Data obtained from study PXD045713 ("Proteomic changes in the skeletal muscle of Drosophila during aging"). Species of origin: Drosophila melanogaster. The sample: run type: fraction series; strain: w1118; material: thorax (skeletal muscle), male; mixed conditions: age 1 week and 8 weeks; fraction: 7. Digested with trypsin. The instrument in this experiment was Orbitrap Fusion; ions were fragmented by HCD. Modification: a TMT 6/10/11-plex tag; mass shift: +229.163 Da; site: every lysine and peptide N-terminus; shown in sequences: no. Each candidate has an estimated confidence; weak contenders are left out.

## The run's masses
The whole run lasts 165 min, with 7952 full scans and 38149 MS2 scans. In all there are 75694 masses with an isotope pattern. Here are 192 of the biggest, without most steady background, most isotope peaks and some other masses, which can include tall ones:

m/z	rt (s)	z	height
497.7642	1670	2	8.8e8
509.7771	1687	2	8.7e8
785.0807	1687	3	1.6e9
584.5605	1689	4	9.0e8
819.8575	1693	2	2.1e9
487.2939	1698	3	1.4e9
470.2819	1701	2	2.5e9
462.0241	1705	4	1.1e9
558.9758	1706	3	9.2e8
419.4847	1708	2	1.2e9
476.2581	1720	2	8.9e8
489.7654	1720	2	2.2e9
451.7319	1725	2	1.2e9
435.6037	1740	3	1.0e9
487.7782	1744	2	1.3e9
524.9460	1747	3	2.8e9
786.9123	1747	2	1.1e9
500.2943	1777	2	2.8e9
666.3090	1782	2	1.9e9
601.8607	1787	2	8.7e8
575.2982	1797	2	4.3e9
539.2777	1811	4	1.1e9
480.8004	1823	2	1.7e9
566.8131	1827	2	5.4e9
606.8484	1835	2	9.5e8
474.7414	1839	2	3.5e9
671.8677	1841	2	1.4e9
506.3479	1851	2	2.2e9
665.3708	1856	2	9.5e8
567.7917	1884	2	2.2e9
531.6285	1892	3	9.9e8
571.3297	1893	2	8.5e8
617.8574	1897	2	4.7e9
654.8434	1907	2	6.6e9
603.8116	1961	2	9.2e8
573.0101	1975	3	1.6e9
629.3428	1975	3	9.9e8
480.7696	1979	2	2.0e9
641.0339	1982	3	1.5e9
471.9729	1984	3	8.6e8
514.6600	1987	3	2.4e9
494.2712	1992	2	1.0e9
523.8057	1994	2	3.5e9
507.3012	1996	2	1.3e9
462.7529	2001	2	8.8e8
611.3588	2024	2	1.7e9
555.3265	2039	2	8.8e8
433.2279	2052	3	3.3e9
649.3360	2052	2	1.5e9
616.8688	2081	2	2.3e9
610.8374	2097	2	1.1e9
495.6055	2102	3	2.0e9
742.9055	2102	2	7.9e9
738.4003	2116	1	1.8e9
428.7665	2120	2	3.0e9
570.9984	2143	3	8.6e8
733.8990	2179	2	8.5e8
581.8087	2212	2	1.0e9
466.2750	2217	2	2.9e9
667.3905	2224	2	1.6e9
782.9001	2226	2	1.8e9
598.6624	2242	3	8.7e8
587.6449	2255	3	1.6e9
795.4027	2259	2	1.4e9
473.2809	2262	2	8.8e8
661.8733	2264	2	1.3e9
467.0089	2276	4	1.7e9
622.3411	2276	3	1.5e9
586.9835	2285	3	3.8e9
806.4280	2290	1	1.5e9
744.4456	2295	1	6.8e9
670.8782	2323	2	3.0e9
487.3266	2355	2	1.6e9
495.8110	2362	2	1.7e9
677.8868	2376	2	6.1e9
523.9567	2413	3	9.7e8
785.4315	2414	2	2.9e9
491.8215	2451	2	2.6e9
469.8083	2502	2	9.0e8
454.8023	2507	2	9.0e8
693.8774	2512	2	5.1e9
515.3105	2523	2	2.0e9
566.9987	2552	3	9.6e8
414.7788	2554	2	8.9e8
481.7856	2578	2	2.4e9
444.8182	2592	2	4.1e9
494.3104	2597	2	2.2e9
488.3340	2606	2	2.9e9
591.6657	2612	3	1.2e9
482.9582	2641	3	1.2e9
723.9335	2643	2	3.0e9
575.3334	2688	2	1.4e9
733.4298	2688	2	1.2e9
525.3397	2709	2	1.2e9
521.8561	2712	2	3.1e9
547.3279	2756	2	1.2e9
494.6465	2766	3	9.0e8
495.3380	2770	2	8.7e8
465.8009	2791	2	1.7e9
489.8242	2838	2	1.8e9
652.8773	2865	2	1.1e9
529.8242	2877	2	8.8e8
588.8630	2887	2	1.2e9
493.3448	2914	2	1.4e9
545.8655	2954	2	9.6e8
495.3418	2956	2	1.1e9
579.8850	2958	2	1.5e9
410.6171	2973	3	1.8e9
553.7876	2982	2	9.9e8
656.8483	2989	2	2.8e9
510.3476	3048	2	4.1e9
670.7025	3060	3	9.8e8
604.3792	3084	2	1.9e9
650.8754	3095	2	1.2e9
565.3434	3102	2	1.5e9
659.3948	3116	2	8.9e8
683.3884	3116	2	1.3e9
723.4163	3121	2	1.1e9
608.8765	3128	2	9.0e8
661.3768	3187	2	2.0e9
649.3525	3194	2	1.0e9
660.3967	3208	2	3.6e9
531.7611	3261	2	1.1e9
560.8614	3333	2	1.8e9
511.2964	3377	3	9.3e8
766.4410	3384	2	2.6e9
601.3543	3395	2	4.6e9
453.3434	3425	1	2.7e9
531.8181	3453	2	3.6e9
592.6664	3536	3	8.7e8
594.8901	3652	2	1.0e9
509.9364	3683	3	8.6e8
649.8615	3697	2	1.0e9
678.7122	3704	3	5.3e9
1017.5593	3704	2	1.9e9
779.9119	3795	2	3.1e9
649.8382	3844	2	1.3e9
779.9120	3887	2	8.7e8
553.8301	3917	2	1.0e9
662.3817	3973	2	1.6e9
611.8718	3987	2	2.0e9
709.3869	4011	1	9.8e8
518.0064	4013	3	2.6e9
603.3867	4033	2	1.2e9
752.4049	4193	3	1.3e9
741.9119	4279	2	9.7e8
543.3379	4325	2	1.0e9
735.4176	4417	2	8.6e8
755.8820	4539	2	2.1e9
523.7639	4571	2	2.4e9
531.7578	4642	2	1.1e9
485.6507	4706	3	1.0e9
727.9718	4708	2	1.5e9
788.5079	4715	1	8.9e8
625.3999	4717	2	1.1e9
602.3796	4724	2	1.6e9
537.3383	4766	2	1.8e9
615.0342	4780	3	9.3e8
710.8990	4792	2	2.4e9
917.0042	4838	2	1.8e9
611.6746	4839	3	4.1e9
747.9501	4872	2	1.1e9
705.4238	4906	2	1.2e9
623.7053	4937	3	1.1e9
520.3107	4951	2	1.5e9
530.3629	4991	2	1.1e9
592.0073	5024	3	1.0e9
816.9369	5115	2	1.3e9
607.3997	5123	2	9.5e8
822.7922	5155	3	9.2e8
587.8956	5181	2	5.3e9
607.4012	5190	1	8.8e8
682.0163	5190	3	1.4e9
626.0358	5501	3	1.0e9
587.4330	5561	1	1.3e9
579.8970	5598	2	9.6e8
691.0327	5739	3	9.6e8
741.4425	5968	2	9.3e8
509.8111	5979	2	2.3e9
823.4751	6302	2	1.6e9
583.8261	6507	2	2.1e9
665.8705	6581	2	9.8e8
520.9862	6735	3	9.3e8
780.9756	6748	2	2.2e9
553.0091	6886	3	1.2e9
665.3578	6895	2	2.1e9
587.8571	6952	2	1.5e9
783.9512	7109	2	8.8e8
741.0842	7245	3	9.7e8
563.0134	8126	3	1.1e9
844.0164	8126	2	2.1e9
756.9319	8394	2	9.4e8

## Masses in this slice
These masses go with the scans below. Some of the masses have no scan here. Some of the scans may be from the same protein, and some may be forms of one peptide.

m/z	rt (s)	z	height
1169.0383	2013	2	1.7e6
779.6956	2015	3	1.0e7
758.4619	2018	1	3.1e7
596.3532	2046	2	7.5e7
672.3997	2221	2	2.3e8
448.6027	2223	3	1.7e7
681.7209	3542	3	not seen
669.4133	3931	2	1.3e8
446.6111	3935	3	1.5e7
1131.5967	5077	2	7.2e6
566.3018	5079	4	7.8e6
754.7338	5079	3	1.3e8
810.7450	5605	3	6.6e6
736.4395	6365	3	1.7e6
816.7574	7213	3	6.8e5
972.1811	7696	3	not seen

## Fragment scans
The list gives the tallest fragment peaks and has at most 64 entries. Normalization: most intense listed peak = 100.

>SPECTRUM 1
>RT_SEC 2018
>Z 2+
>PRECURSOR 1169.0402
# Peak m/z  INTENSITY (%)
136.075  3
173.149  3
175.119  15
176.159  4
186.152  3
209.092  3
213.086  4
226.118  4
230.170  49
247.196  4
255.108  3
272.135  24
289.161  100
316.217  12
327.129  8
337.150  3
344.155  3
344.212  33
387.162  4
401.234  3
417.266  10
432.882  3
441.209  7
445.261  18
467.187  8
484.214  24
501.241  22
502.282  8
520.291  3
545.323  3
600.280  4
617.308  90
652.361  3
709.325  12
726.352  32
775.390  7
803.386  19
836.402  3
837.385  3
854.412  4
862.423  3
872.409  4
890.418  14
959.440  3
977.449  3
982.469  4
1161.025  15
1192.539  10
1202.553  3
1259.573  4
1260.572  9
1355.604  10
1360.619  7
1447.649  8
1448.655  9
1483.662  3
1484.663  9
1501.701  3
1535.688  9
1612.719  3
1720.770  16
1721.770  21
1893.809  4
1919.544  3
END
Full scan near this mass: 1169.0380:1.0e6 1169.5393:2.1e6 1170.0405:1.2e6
Ranking: {"NTGDWSSTGGYQQPQPDNR": 0.99}
From: RE43931p (Dmel\CG6055, Q9VM07)
Peak annotations:
y_2 289.161
b_4 617.308
whole tag 230.170
b_1 344.212
y_6 726.352
y_2-NH3 272.135
y_4-NH3 484.214
y_4 501.241
y_15+i 1721.770
b_5 803.386
b_2 445.261
y_15 1720.770
y_1 175.119
b_6 890.418
a_1 316.217
y_6-NH3 709.325
b_10 1192.539
b_11 1355.604
a_2 417.266
y_13+i 1448.655
y_13 1447.649
internal-PDN 327.129
b_3 502.282
y_12 1360.619
a_5 775.390
y_8 982.469
y_11 1259.573
y_3-NH3 387.162
internal-QP 226.118
b_4-NH3 600.280
y_7 854.412
internal-PD 213.086
b_6-H2O 872.409
imm. Y 136.075
b_7 977.449
b_7-H2O 959.440
y_7-NH3 837.385
b_12 1483.662
a_6 862.423
y_10 1202.553
y_7-H2O 836.402

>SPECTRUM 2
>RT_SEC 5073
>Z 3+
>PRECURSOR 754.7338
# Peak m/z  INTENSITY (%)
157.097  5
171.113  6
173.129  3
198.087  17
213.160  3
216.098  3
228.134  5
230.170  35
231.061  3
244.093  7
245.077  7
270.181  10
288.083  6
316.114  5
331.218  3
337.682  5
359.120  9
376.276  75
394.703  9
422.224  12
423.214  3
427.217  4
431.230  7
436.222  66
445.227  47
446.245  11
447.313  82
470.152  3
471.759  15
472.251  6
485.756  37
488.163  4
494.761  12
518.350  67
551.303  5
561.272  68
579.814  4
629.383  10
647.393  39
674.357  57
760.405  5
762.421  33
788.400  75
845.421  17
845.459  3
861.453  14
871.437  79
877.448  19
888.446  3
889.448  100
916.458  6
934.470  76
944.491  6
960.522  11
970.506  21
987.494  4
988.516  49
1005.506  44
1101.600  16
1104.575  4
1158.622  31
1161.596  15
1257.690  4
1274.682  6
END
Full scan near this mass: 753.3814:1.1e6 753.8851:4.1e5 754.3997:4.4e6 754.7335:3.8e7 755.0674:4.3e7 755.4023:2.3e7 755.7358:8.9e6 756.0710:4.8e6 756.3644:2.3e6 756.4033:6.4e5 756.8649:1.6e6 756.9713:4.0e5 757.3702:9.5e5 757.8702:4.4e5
Ranking: {"TDDLNTVLGVAGDDEAAK": 0.99}
From: GH07286p (Dmel\CG13850, Q9VD14)
Peak annotations:
b_6 889.448
y_2 447.313
b_6-H2O 871.437
y_7 934.470
b_5 788.400
y_1 376.276
b_3 561.272
y_3 518.350
b_4 674.357
b_7 988.516
y_8 1005.506
y_4 647.393
whole tag 230.170
y_5 762.421
b_9 1158.622
b_7-H2O 970.506
y_6 877.448
internal-NT-H2O 198.087
b_8 1101.600
y_10 1161.596
a_6 861.453
a_7 960.522
b_2 446.245
y_4-H2O 629.383
internal-VLG 270.181
internal-AGDD 359.120
internal-DE 245.077
internal-AGD 244.093
internal-GDD 288.083
y_11 1274.682
y_7-H2O 916.458
internal-LG 171.113
a_5 760.405
internal-GV 157.097
internal-LN 228.134
internal-DEA 316.114
y_9 1104.575
y_8-H2O 987.494
b_10 1257.690
internal-NT 216.098
internal-VL 213.160
b_1 331.218
internal-DD 231.061

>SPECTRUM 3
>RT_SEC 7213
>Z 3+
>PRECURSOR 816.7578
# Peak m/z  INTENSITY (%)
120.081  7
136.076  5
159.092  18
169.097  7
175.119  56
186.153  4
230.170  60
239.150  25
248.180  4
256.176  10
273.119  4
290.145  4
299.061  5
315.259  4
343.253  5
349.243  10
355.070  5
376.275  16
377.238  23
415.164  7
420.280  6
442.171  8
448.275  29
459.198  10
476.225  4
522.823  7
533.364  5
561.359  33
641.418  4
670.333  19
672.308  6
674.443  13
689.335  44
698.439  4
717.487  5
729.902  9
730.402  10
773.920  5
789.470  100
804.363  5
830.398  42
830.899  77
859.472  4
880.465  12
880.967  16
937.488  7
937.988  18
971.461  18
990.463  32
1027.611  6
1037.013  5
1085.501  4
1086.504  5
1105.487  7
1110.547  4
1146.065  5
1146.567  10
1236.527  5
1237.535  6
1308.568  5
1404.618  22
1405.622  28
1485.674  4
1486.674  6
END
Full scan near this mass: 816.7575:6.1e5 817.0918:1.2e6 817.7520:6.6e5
Ranking: {"FALLDVRPAMDSVDNVWDR": 0.99}
From: Holocytochrome c-type synthase (Cchl, Q9VD55)
Peak annotations:
b_5 789.470
y_14(2+)+i 830.899
whole tag 230.170
y_1 175.119
y_5 689.335
y_14(2+) 830.398
b_3 561.359
y_8 990.463
b_2 448.275
y_12+i 1405.622
b_1 377.238
y_12 1404.618
imm. W 159.092
b_14(2+)+i 880.967
b_4 674.443
b_14(2+) 880.465
internal-VR 256.176
b_11(2+)+i 730.402
y_3-NH3 459.198
a_1 349.243
b_11(2+) 729.902
internal-PAMD 415.164
internal-PA 169.097
imm. F 120.081
b_15(2+) 937.488
y_9 1105.487
b_7(2+) 522.823
a_2 420.280
b_7-NH3 1027.611
y_10+i 1237.535
y_5-NH3 672.308
y_10 1236.527
y_6 804.363
a_3 533.364
y_3 476.225
y_2-NH3 273.119
y_2 290.145

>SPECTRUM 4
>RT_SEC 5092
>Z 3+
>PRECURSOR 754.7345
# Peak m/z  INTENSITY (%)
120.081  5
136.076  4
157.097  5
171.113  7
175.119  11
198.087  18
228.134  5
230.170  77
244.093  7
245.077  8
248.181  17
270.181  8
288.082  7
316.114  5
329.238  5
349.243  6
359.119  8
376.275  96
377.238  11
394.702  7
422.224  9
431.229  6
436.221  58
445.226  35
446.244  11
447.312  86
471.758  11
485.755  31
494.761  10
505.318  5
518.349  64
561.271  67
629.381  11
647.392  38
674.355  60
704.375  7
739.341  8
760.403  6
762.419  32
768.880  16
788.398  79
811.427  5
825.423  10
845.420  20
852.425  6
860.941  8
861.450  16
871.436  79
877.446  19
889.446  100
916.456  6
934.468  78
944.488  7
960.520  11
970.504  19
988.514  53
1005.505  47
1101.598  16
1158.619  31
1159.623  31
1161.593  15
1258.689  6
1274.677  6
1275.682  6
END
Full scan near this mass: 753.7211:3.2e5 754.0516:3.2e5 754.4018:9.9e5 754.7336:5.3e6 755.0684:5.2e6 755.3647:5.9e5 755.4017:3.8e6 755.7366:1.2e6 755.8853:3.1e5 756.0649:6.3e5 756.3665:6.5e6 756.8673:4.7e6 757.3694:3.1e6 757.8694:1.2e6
The same precursor as scan 2 and at about the same time. Shared peaks include scan 2's y_3, y_4, y_5, y_6, y_7, y_8, y_10 and y_11.
Ranking: {"TDDLNTVLGVAGDDEAAK": 0.99}
From: GH07286p (Dmel\CG13850, Q9VD14)
Peak annotations:
b_6 889.446
y_1 376.275
y_2 447.312
b_5 788.398
b_6-H2O 871.436
y_7 934.468
whole tag 230.170
b_3 561.271
y_3 518.349
b_4 674.355
b_7 988.514
y_8 1005.505
y_4 647.392
y_5 762.419
b_9+i 1159.623
b_9 1158.619
b_7-H2O 970.504
y_6 877.446
a_6 861.450
b_8 1101.598
y_10 1161.593
a_7 960.520
y_4-H2O 629.381
b_2 446.244
internal-VLG 270.181
internal-DE 245.077
internal-AGDD 359.119
internal-AGD 244.093
internal-LG 171.113
internal-GDD 288.082
y_11+i 1275.682
y_7-H2O 916.456
a_5 760.403
y_11 1274.677
internal-GV 157.097
internal-LN 228.134
internal-DEA 316.114

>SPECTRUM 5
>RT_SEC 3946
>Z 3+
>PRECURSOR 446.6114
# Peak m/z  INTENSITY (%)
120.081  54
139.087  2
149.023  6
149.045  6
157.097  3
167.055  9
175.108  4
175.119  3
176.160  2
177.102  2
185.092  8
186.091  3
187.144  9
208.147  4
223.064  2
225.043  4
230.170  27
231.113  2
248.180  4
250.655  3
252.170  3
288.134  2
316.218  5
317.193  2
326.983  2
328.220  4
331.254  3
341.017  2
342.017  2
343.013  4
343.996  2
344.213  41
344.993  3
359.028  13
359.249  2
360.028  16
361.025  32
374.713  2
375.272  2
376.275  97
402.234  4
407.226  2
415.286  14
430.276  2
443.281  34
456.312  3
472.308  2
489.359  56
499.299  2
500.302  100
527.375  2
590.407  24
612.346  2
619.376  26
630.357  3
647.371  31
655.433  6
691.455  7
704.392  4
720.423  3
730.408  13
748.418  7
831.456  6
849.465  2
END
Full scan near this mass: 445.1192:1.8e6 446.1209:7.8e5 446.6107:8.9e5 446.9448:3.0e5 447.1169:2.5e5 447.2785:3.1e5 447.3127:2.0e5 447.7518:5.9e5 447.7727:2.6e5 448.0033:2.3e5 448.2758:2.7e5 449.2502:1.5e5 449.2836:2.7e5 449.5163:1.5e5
Ranking: {"NVGFTTLK": 0.99}
From: CD109 antigen (Tep2, Q9NFV7)
Peak annotations:
b_3 500.302
y_1 376.275
y_2 489.359
imm. F 120.081
b_1 344.213
b_2 443.281
b_4 647.371
whole tag 230.170
a_4 619.376
y_3 590.407
a_2 415.286
b_5-H2O 730.408
y_4 691.455
b_5 748.418
b_6-H2O 831.456
a_1 316.218
internal-VG 157.097
a_5 720.423
y_1-NH3 359.249
a_3 472.308
b_6 849.465

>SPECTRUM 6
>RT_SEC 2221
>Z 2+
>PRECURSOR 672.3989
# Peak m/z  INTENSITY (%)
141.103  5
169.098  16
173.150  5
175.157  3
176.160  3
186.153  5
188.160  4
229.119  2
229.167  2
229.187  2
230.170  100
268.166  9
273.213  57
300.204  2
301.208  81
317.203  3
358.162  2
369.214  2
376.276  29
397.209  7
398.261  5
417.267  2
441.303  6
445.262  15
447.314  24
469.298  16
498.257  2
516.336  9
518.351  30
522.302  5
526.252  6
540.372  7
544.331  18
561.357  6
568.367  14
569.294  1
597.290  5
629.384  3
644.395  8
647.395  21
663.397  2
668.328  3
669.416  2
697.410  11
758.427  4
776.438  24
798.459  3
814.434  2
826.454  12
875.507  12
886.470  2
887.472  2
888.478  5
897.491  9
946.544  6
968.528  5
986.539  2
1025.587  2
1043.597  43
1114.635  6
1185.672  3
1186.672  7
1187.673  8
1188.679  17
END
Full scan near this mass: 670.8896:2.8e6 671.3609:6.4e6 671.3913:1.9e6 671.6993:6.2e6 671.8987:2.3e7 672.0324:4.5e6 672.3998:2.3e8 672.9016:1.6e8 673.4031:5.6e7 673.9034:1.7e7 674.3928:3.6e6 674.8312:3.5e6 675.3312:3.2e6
Ranking: {"APAVEEAAK": 0.99}
From: GH07286p (Dmel\CG13850, Q9VD14)
Peak annotations:
whole tag 230.170
b_1 301.208
a_1 273.213
y_8 1043.597
y_3 518.351
y_1 376.276
y_2 447.314
y_5 776.438
y_4 647.395
internal-PA 169.098
b_3 469.298
b_4 568.367
y_6 875.507
b_6 826.454
b_5 697.410
b_7 897.491
internal-PAV 268.166
a_4 540.372
internal-PAVE 397.209
y_7 946.544
internal-PAVEE 526.252
a_3 441.303
internal-PAVEEA 597.290
b_8 968.528
internal-PA-CO 141.103
y_8(2+) 522.302
b_2 398.261
y_5-H2O 758.427
a_6 798.459
y_4-H2O 629.384
a_5 669.416
precursor-H2O(2+) 663.397
internal-VE 229.119
y_8-H2O 1025.587
internal-VEE 358.162

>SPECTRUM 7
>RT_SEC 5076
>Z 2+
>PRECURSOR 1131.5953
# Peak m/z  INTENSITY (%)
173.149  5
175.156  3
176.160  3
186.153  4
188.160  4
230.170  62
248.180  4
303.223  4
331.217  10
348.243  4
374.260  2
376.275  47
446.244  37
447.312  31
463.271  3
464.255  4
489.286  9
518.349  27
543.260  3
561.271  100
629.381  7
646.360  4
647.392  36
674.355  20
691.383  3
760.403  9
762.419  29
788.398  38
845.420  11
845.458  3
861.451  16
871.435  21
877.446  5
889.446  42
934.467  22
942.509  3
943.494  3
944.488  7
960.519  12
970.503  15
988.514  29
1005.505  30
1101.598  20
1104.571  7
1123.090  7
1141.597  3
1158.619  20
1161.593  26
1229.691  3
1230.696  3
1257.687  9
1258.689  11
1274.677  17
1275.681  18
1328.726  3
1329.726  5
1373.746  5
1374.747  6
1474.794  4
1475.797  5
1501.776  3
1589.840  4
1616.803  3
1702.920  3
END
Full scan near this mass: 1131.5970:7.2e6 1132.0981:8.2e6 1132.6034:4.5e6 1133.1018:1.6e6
The same neutral mass as scan 2, at another charge and at about the same time. The peaks in common include that scan's y_4, y_5, y_6, y_7, y_8, y_9, y_10 and y_11.
Ranking: {"TDDLNTVLGVAGDDEAAK": 0.99}
From: GH07286p (Dmel\CG13850, Q9VD14)
Peak annotations:
b_3 561.271
whole tag 230.170
y_1 376.275
b_6 889.446
b_5 788.398
b_2 446.244
y_4 647.392
y_2 447.312
y_8 1005.505
y_5 762.419
b_7 988.514
y_3 518.349
y_10 1161.593
y_7 934.467
b_6-H2O 871.435
b_4 674.355
b_9 1158.619
b_8 1101.598
y_11+i 1275.681
y_11 1274.677
a_6 861.451
b_7-H2O 970.503
a_7 960.519
b_10+i 1258.689
b_1 331.217
b_10 1257.687
a_5 760.403
y_9 1104.571
y_4-H2O 629.381
precursor-NH3(2+) 1123.090
y_12+i 1374.747
y_6 877.446
y_12 1373.746
b_11+i 1329.726
y_13+i 1475.797
a_1 303.223
y_13 1474.794
a_4 646.360
a_10+i 1230.696
b_11 1328.726
b_3-H2O 543.260
a_10 1229.691
b_9-NH3 1141.597

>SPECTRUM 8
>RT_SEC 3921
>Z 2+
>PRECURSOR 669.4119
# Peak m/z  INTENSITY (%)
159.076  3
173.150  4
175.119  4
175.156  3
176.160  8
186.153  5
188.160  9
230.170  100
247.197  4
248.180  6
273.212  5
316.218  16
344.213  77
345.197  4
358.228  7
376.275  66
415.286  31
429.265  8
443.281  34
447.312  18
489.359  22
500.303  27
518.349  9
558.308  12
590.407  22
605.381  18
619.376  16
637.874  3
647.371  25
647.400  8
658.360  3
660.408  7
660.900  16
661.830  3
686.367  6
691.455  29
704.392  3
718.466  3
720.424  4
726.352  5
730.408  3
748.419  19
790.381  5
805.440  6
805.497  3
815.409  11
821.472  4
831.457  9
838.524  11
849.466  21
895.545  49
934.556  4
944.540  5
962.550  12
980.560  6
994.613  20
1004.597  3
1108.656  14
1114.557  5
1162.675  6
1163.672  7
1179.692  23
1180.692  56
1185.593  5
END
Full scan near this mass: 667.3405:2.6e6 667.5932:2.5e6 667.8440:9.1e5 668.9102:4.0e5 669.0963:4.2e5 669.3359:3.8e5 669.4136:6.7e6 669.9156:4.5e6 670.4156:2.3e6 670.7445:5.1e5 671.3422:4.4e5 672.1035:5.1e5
Same neutral mass as scan 5, in a different charge state and at about the same time. The peaks in common include scan 5's b_3, b_4, b_5, b_6, y_1, y_2, y_3 and y_4.
Ranking: {"NVGFTTLK": 0.99}
From: CD109 antigen (Tep2, Q9NFV7)
Peak annotations:
whole tag 230.170
b_1 344.213
y_1 376.275
y_6 895.545
b_2 443.281
a_2 415.286
y_4 691.455
b_3 500.303
b_4 647.371
y_3 590.407
y_2 489.359
b_6 849.466
y_7 994.613
b_5 748.419
a_1 316.218
a_4 619.376
precursor-NH3(2+) 660.900
b_7 962.550
y_5 838.524
b_6-H2O 831.457
precursor-H2O(2+) 660.408
b_7-H2O 944.540
a_5 720.424
a_6 821.472
a_7 934.556
b_5-H2O 730.408

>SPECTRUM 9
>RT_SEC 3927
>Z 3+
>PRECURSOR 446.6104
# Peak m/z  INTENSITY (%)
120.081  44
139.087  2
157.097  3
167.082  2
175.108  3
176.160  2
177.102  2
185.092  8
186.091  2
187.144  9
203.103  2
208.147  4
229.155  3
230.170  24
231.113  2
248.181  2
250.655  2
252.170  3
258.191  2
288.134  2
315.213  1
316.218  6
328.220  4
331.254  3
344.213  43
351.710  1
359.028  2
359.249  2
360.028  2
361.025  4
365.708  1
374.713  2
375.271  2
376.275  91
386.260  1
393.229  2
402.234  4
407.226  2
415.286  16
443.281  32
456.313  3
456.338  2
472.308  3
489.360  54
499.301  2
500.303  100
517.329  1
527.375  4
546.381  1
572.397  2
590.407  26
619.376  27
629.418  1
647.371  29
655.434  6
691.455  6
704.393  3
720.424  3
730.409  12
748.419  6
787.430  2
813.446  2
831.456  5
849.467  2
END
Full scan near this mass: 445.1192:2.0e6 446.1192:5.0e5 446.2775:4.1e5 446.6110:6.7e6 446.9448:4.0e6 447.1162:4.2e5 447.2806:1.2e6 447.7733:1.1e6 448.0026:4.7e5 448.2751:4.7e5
Same neutral mass as scan 8, in a different charge state and at about the same time. The peaks in common include scan 8's b_3, b_4, b_5, b_6, y_1, y_2, y_3 and y_4.
Ranking: {"NVGFTTLK": 0.99}
From: CD109 antigen (Tep2, Q9NFV7)
Peak annotations:
b_3 500.303
y_1 376.275
y_2 489.360
imm. F 120.081
b_1 344.213
b_2 443.281
b_4 647.371
a_4 619.376
y_3 590.407
whole tag 230.170
a_2 415.286
b_5-H2O 730.409
internal-TT-H2O 185.092
b_5 748.419
y_4 691.455
a_1 316.218
b_6-H2O 831.456
a_3 472.308
internal-TT-CO 175.108
a_5 720.424
internal-VG 157.097
y_1-NH3 359.249
y_3-H2O 572.397
b_6 849.467
internal-TT 203.103

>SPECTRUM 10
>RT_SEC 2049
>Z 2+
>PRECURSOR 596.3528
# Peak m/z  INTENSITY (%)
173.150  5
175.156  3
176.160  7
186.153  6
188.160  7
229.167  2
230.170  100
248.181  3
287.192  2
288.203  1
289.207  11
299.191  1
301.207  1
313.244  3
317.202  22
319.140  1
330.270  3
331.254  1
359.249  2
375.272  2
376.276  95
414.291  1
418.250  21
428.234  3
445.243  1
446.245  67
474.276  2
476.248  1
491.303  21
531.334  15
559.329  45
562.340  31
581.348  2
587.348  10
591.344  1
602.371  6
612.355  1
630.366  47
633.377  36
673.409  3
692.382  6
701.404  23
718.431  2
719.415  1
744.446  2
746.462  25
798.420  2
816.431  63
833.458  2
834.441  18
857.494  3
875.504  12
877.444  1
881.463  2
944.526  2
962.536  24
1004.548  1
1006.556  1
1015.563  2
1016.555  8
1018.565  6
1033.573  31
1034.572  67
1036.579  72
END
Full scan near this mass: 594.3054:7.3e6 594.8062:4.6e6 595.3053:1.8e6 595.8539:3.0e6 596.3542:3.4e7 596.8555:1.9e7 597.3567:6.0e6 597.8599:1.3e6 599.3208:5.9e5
Ranking: {"SELAADK": 0.99}
From: Distal membrane arm assembly component 2 (Dmac2, Q9VPC1)
Peak annotations:
whole tag 230.170
y_1 376.276
b_2 446.245
b_6 816.431
b_4 630.366
b_3 559.329
y_4 633.377
y_3 562.340
y_5 746.462
b_5 701.404
b_1 317.202
y_2 491.303
a_2 418.250
a_3 531.334
y_6 875.504
a_1 289.207
precursor-H2O(2+) 587.348
a_4 602.371
b_2-H2O 428.234
a_5 673.409
y_6-H2O 857.494
y_2-NH3 474.276
b_6-H2O 798.420
y_1-NH3 359.249
b_4-H2O 612.355

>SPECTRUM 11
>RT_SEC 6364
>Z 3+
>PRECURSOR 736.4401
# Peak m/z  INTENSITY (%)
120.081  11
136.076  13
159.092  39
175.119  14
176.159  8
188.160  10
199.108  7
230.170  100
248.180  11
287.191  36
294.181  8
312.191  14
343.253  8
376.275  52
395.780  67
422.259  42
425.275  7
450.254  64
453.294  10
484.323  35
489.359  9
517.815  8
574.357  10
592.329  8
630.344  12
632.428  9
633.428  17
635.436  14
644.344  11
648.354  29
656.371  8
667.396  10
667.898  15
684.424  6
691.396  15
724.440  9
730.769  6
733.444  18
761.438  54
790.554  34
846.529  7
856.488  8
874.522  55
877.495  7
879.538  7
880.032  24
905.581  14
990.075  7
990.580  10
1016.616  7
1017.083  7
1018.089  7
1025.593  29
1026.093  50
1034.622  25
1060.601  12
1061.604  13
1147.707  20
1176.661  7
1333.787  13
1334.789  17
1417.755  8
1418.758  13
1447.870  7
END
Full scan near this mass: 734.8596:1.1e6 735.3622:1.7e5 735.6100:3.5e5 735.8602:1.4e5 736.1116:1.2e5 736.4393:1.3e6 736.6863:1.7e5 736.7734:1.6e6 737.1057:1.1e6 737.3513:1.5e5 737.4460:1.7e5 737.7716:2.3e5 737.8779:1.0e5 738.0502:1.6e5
Ranking: {"GYPTLLWIEDGKK": 0.99}
From: Thioredoxin domain-containing protein 5 homolog (prtp, Q9VYV3)
Peak annotations:
whole tag 230.170
y_3(2+) 395.780
b_2 450.254
b_6 874.522
b_5 761.438
y_1 376.275
a_2 422.259
imm. W 159.092
b_1 287.191
y_3 790.554
b_4 648.354
y_5 1034.622
y_6 1147.707
a_5 733.444
y_7+i 1334.789
y_7(2+)+i 667.898
y_4 905.581
internal-PTL 312.191
imm. Y 136.076
y_7 1333.787
b_7+i 1061.604
b_10+i 1418.758
b_4-H2O 630.344
b_7 1060.601
y_7(2+) 667.396
y_4(2+) 453.294
y_6(2+) 574.357
internal-PTLLWI 724.440
b_10 1417.755
y_5(2+) 517.815
internal-PTL-H2O 294.181
y_11(2+) 879.538
internal-PTLL 425.275
y_5-H2O 1016.616
internal-PT 199.108
a_6 846.529
precursor-NH3(3+) 730.769

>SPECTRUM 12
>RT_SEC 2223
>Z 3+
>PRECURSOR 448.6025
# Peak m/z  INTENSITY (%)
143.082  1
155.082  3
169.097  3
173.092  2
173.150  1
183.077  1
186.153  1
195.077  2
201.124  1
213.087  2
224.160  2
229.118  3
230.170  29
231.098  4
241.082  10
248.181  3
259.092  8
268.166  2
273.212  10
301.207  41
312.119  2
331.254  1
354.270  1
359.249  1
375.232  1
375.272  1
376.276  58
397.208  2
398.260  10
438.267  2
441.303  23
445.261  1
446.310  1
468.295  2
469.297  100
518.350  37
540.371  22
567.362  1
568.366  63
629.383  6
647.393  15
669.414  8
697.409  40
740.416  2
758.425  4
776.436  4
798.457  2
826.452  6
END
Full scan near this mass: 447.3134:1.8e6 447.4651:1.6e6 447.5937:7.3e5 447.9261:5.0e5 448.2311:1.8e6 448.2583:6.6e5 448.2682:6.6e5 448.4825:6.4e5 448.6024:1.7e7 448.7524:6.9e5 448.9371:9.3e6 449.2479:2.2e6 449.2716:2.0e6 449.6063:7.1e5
Same neutral mass as scan 6, in a different charge state and at about the same time. Recurring here: scan 6's b_3, b_4, b_5, b_6, y_1, y_3, y_4 and y_5.
Ranking: {"APAVEEAAK": 0.99}
From: GH07286p (Dmel\CG13850, Q9VD14)
Peak annotations:
b_3 469.297
b_4 568.366
y_1 376.276
b_1 301.207
b_5 697.409
y_3 518.350
whole tag 230.170
a_3 441.303
a_4 540.371
y_4 647.393
a_1 273.212
internal-EE-H2O 241.082
b_2 398.260
internal-EE 259.092
a_5 669.414
b_6 826.452
y_4-H2O 629.383
y_5 776.436
internal-EE-CO 231.098
y_5-H2O 758.425
internal-PA 169.097
internal-VE 229.118
a_6 798.457
internal-PAV 268.166
internal-PAVE 397.208
y_2(2+) 224.160
y_1-NH3 359.249
internal-VE-CO 201.124
internal-AA 143.082

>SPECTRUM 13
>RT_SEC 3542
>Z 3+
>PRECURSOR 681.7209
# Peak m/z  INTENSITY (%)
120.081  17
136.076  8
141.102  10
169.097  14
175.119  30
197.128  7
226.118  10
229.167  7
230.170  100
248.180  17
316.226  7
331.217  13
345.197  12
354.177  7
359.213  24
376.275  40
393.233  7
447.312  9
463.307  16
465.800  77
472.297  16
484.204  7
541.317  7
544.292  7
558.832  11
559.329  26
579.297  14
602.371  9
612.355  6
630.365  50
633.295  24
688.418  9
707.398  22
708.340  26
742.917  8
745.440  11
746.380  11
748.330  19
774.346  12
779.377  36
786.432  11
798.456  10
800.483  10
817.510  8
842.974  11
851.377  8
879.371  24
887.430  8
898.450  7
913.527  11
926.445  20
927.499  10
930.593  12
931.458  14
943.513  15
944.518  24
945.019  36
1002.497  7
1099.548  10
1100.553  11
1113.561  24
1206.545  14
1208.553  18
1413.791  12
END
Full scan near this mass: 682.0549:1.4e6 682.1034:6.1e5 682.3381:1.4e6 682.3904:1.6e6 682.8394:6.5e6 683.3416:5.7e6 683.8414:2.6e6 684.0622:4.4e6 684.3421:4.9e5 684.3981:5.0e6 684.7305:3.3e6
Ranking: {"ELSAPAEADLGEVKR": 0.99}
From: Thioredoxin domain-containing protein 5 homolog (prtp, Q9VYV3)
Peak annotations:
whole tag 230.170
y_6(2+) 465.800
b_4 630.365
y_1 175.119
b_3 559.329
b_9 1113.561
b_1 359.213
y_11(2+) 707.398
b_2 472.297
a_1 331.217
y_6 930.593
y_11 1413.791
y_14(2+) 842.974
y_8(2+) 558.832
y_13(2+) 786.432
b_7 927.499
y_5-NH3 800.483
b_6 798.456
a_4 602.371
y_5 817.510
y_12(2+) 742.917
b_3-H2O 541.317
internal-PAEAD 484.204
y_3(2+) 316.226
b_4-H2O 612.355

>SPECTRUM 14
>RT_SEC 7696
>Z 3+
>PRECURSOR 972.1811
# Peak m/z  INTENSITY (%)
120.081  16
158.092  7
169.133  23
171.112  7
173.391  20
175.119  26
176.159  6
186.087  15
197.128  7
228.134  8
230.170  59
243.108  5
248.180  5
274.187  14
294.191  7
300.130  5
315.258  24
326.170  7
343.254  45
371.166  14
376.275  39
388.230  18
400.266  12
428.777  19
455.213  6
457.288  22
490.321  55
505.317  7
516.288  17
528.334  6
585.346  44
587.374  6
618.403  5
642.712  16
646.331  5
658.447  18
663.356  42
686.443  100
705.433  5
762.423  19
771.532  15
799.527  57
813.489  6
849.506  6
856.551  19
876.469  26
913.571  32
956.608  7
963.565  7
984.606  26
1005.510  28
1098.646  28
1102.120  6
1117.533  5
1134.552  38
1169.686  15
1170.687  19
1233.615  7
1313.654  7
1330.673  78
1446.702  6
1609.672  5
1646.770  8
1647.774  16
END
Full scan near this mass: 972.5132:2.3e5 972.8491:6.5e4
Ranking: {"IFPVLGGANAVSNDPVEENVFQNVR": 0.99}
From: Anaphase-promoting complex subunit 2 (mr, Q9W1E5)
Peak annotations:
b_4 686.443
y_11 1330.673
whole tag 230.170
b_5 799.527
b_2 490.321
b_1 343.254
y_5 663.356
y_9 1134.552
b_7 913.571
b_9 1098.646
y_8 1005.510
y_7 876.469
b_8 984.606
y_1 175.119
a_1 315.258
internal-PV-CO 169.133
y_6 762.423
b_10+i 1170.687
b_6 856.551
a_4 658.447
y_3 388.230
y_4 516.288
y_14+i 1647.774
imm. F 120.081
internal-AN 186.087
a_5 771.532
b_10 1169.686
y_2 274.187
y_14 1646.770
internal-LGG 228.134
y_1-NH3 158.092
y_10 1233.615
y_11-NH3 1313.654
a_8 956.608
internal-PV 197.128
internal-LG 171.112
internal-PVE 326.170
b_3 587.374
internal-PVEE 455.213
y_5-NH3 646.331
y_9-NH3 1117.533
internal-QN 243.108
internal-GGAN 300.130

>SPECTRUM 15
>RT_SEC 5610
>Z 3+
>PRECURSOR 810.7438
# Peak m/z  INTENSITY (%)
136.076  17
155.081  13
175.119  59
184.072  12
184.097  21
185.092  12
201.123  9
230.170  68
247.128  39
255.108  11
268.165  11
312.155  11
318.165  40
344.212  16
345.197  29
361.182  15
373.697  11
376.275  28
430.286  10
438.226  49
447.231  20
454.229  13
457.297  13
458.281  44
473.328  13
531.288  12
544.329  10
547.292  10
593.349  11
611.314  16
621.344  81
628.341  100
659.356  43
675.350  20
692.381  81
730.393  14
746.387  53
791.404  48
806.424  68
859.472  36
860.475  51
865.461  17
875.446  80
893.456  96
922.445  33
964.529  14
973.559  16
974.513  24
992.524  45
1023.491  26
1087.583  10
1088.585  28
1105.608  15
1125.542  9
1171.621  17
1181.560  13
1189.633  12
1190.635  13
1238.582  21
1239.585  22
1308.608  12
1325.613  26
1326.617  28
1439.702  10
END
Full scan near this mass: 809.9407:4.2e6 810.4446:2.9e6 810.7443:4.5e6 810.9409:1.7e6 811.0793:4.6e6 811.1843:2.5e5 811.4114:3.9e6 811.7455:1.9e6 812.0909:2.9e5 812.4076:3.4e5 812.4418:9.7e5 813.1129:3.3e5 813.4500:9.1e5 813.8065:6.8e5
Ranking: {"DLYANSVLSGGTTMYPGIADR": 0.99}
From: Actin, indirect flight muscle (Act88F, P83967)
Peak annotations:
y_6 628.341
b_6 893.456
b_3 621.344
b_4 692.381
b_6-H2O 875.446
whole tag 230.170
b_5 806.424
y_1 175.119
y_7 791.404
b_7 992.524
b_2 458.281
y_8 922.445
b_1 345.197
b_8-NH3 1088.585
y_13+i 1326.617
y_9 1023.491
y_13 1325.613
b_7-H2O 974.513
y_12+i 1239.585
y_12 1238.582
a_6 865.461
imm. Y 136.076
y_6-NH3 611.314
y_3 361.182
b_8 1105.608
a_7 964.529
y_11 1181.560
internal-PG 155.081
internal-PGIAD 454.229
y_5 531.288
internal-PGI 268.165
a_3 593.349
a_2 430.286
internal-LS 201.123

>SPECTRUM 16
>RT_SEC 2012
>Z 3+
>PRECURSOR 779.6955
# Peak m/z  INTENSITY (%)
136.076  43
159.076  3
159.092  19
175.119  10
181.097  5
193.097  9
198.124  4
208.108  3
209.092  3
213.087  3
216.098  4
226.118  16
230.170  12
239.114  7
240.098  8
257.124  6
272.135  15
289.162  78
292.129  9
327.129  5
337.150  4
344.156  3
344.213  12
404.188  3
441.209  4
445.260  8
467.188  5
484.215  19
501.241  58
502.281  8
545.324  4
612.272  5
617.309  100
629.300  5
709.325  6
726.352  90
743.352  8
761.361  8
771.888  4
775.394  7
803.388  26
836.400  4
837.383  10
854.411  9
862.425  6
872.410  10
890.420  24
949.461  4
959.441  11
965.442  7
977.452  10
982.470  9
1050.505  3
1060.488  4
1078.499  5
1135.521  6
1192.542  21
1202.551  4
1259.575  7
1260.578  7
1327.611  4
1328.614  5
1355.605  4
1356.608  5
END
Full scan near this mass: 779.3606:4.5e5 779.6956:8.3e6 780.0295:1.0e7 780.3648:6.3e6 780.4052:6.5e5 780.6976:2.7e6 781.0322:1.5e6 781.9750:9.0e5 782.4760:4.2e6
Same neutral mass as scan 1, in a different charge state and at about the same time. Recurring here: that scan's y_1, y_2, y_4, y_6, y_7, y_8, y_10 and y_11.
Ranking: {"NTGDWSSTGGYQQPQPDNR": 0.99}
From: RE43931p (Dmel\CG6055, Q9VM07)
Peak annotations:
b_4 617.309
y_6 726.352
y_2 289.162
y_4 501.241
imm. Y 136.076
b_5 803.388
b_6 890.420
b_10 1192.542
y_4-NH3 484.215
imm. W 159.092
internal-QP 226.118
y_2-NH3 272.135
whole tag 230.170
b_1 344.213
b_7-H2O 959.441
b_7 977.452
y_1 175.119
y_7-NH3 837.383
b_6-H2O 872.410
y_7 854.411
y_8 982.470
internal-YQ 292.129
b_3 502.281
b_2 445.260
y_8-NH3 965.442
y_11+i 1260.578
y_11 1259.575
a_5 775.394
b_9 1135.521
y_6-NH3 709.325
internal-QQ 257.124
a_6 862.425
b_8 1078.499
b_11+i 1356.608
a_11+i 1328.614
internal-PDN 327.129
y_5 629.300
y_5-NH3 612.272
y_10 1202.551
a_11 1327.611
a_7 949.461
y_7-H2O 836.400
internal-QP-CO 198.124
b_11 1355.605
internal-TGG 216.098
b_8-H2O 1060.488
internal-PD 213.087
internal-TG 159.076
a_8 1050.505
y_3 404.188

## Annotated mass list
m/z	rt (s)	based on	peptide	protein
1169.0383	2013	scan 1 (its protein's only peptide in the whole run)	NTGDWSSTGGYQQPQPDNR	RE43931p (Q9VM07) (rests on one peptide)
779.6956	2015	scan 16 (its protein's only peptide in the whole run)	NTGDWSSTGGYQQPQPDNR	RE43931p (Q9VM07) (rests on one peptide)
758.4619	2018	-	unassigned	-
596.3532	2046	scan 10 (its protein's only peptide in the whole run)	SELAADK	Dmac2 (rests on one peptide)
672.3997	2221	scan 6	APAVEEAAK	GH07286p (Q9VD14)
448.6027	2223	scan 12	APAVEEAAK	GH07286p (Q9VD14)
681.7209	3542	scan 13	ELSAPAEADLGEVKR	prtp
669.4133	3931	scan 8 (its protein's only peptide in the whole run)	NVGFTTLK	Tep2 (rests on one peptide)
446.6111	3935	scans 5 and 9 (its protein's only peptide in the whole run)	NVGFTTLK	Tep2 (rests on one peptide)
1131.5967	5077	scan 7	TDDLNTVLGVAGDDEAAK	GH07286p (Q9VD14)
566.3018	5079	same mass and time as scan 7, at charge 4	TDDLNTVLGVAGDDEAAK	GH07286p (Q9VD14)
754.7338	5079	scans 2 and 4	TDDLNTVLGVAGDDEAAK	GH07286p (Q9VD14)
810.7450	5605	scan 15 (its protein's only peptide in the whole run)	DLYANSVLSGGTTMYPGIADR	Act88F (rests on one peptide)
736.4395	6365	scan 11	GYPTLLWIEDGKK	prtp
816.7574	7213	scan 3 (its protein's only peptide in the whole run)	FALLDVRPAMDSVDNVWDR	Cchl (rests on one peptide)
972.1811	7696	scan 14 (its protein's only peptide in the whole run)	IFPVLGGANAVSNDPVEENVFQNVR	Anaphase-promoting complex subunit 2 (Q9W1E5) (rests on one peptide)

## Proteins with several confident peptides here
- Scans 2, 4, 6, 7 and 12: 2 peptides of GH07286p (Dmel\CG13850, Q9VD14). These scans cover residues 48-56 and 178-195 of its 564 residues.
- Scans 11 and 13: 2 peptides of Thioredoxin domain-containing protein 5 homolog (prtp, Q9VYV3). These scans cover residues 143-157 and 238-250 of its 416 residues.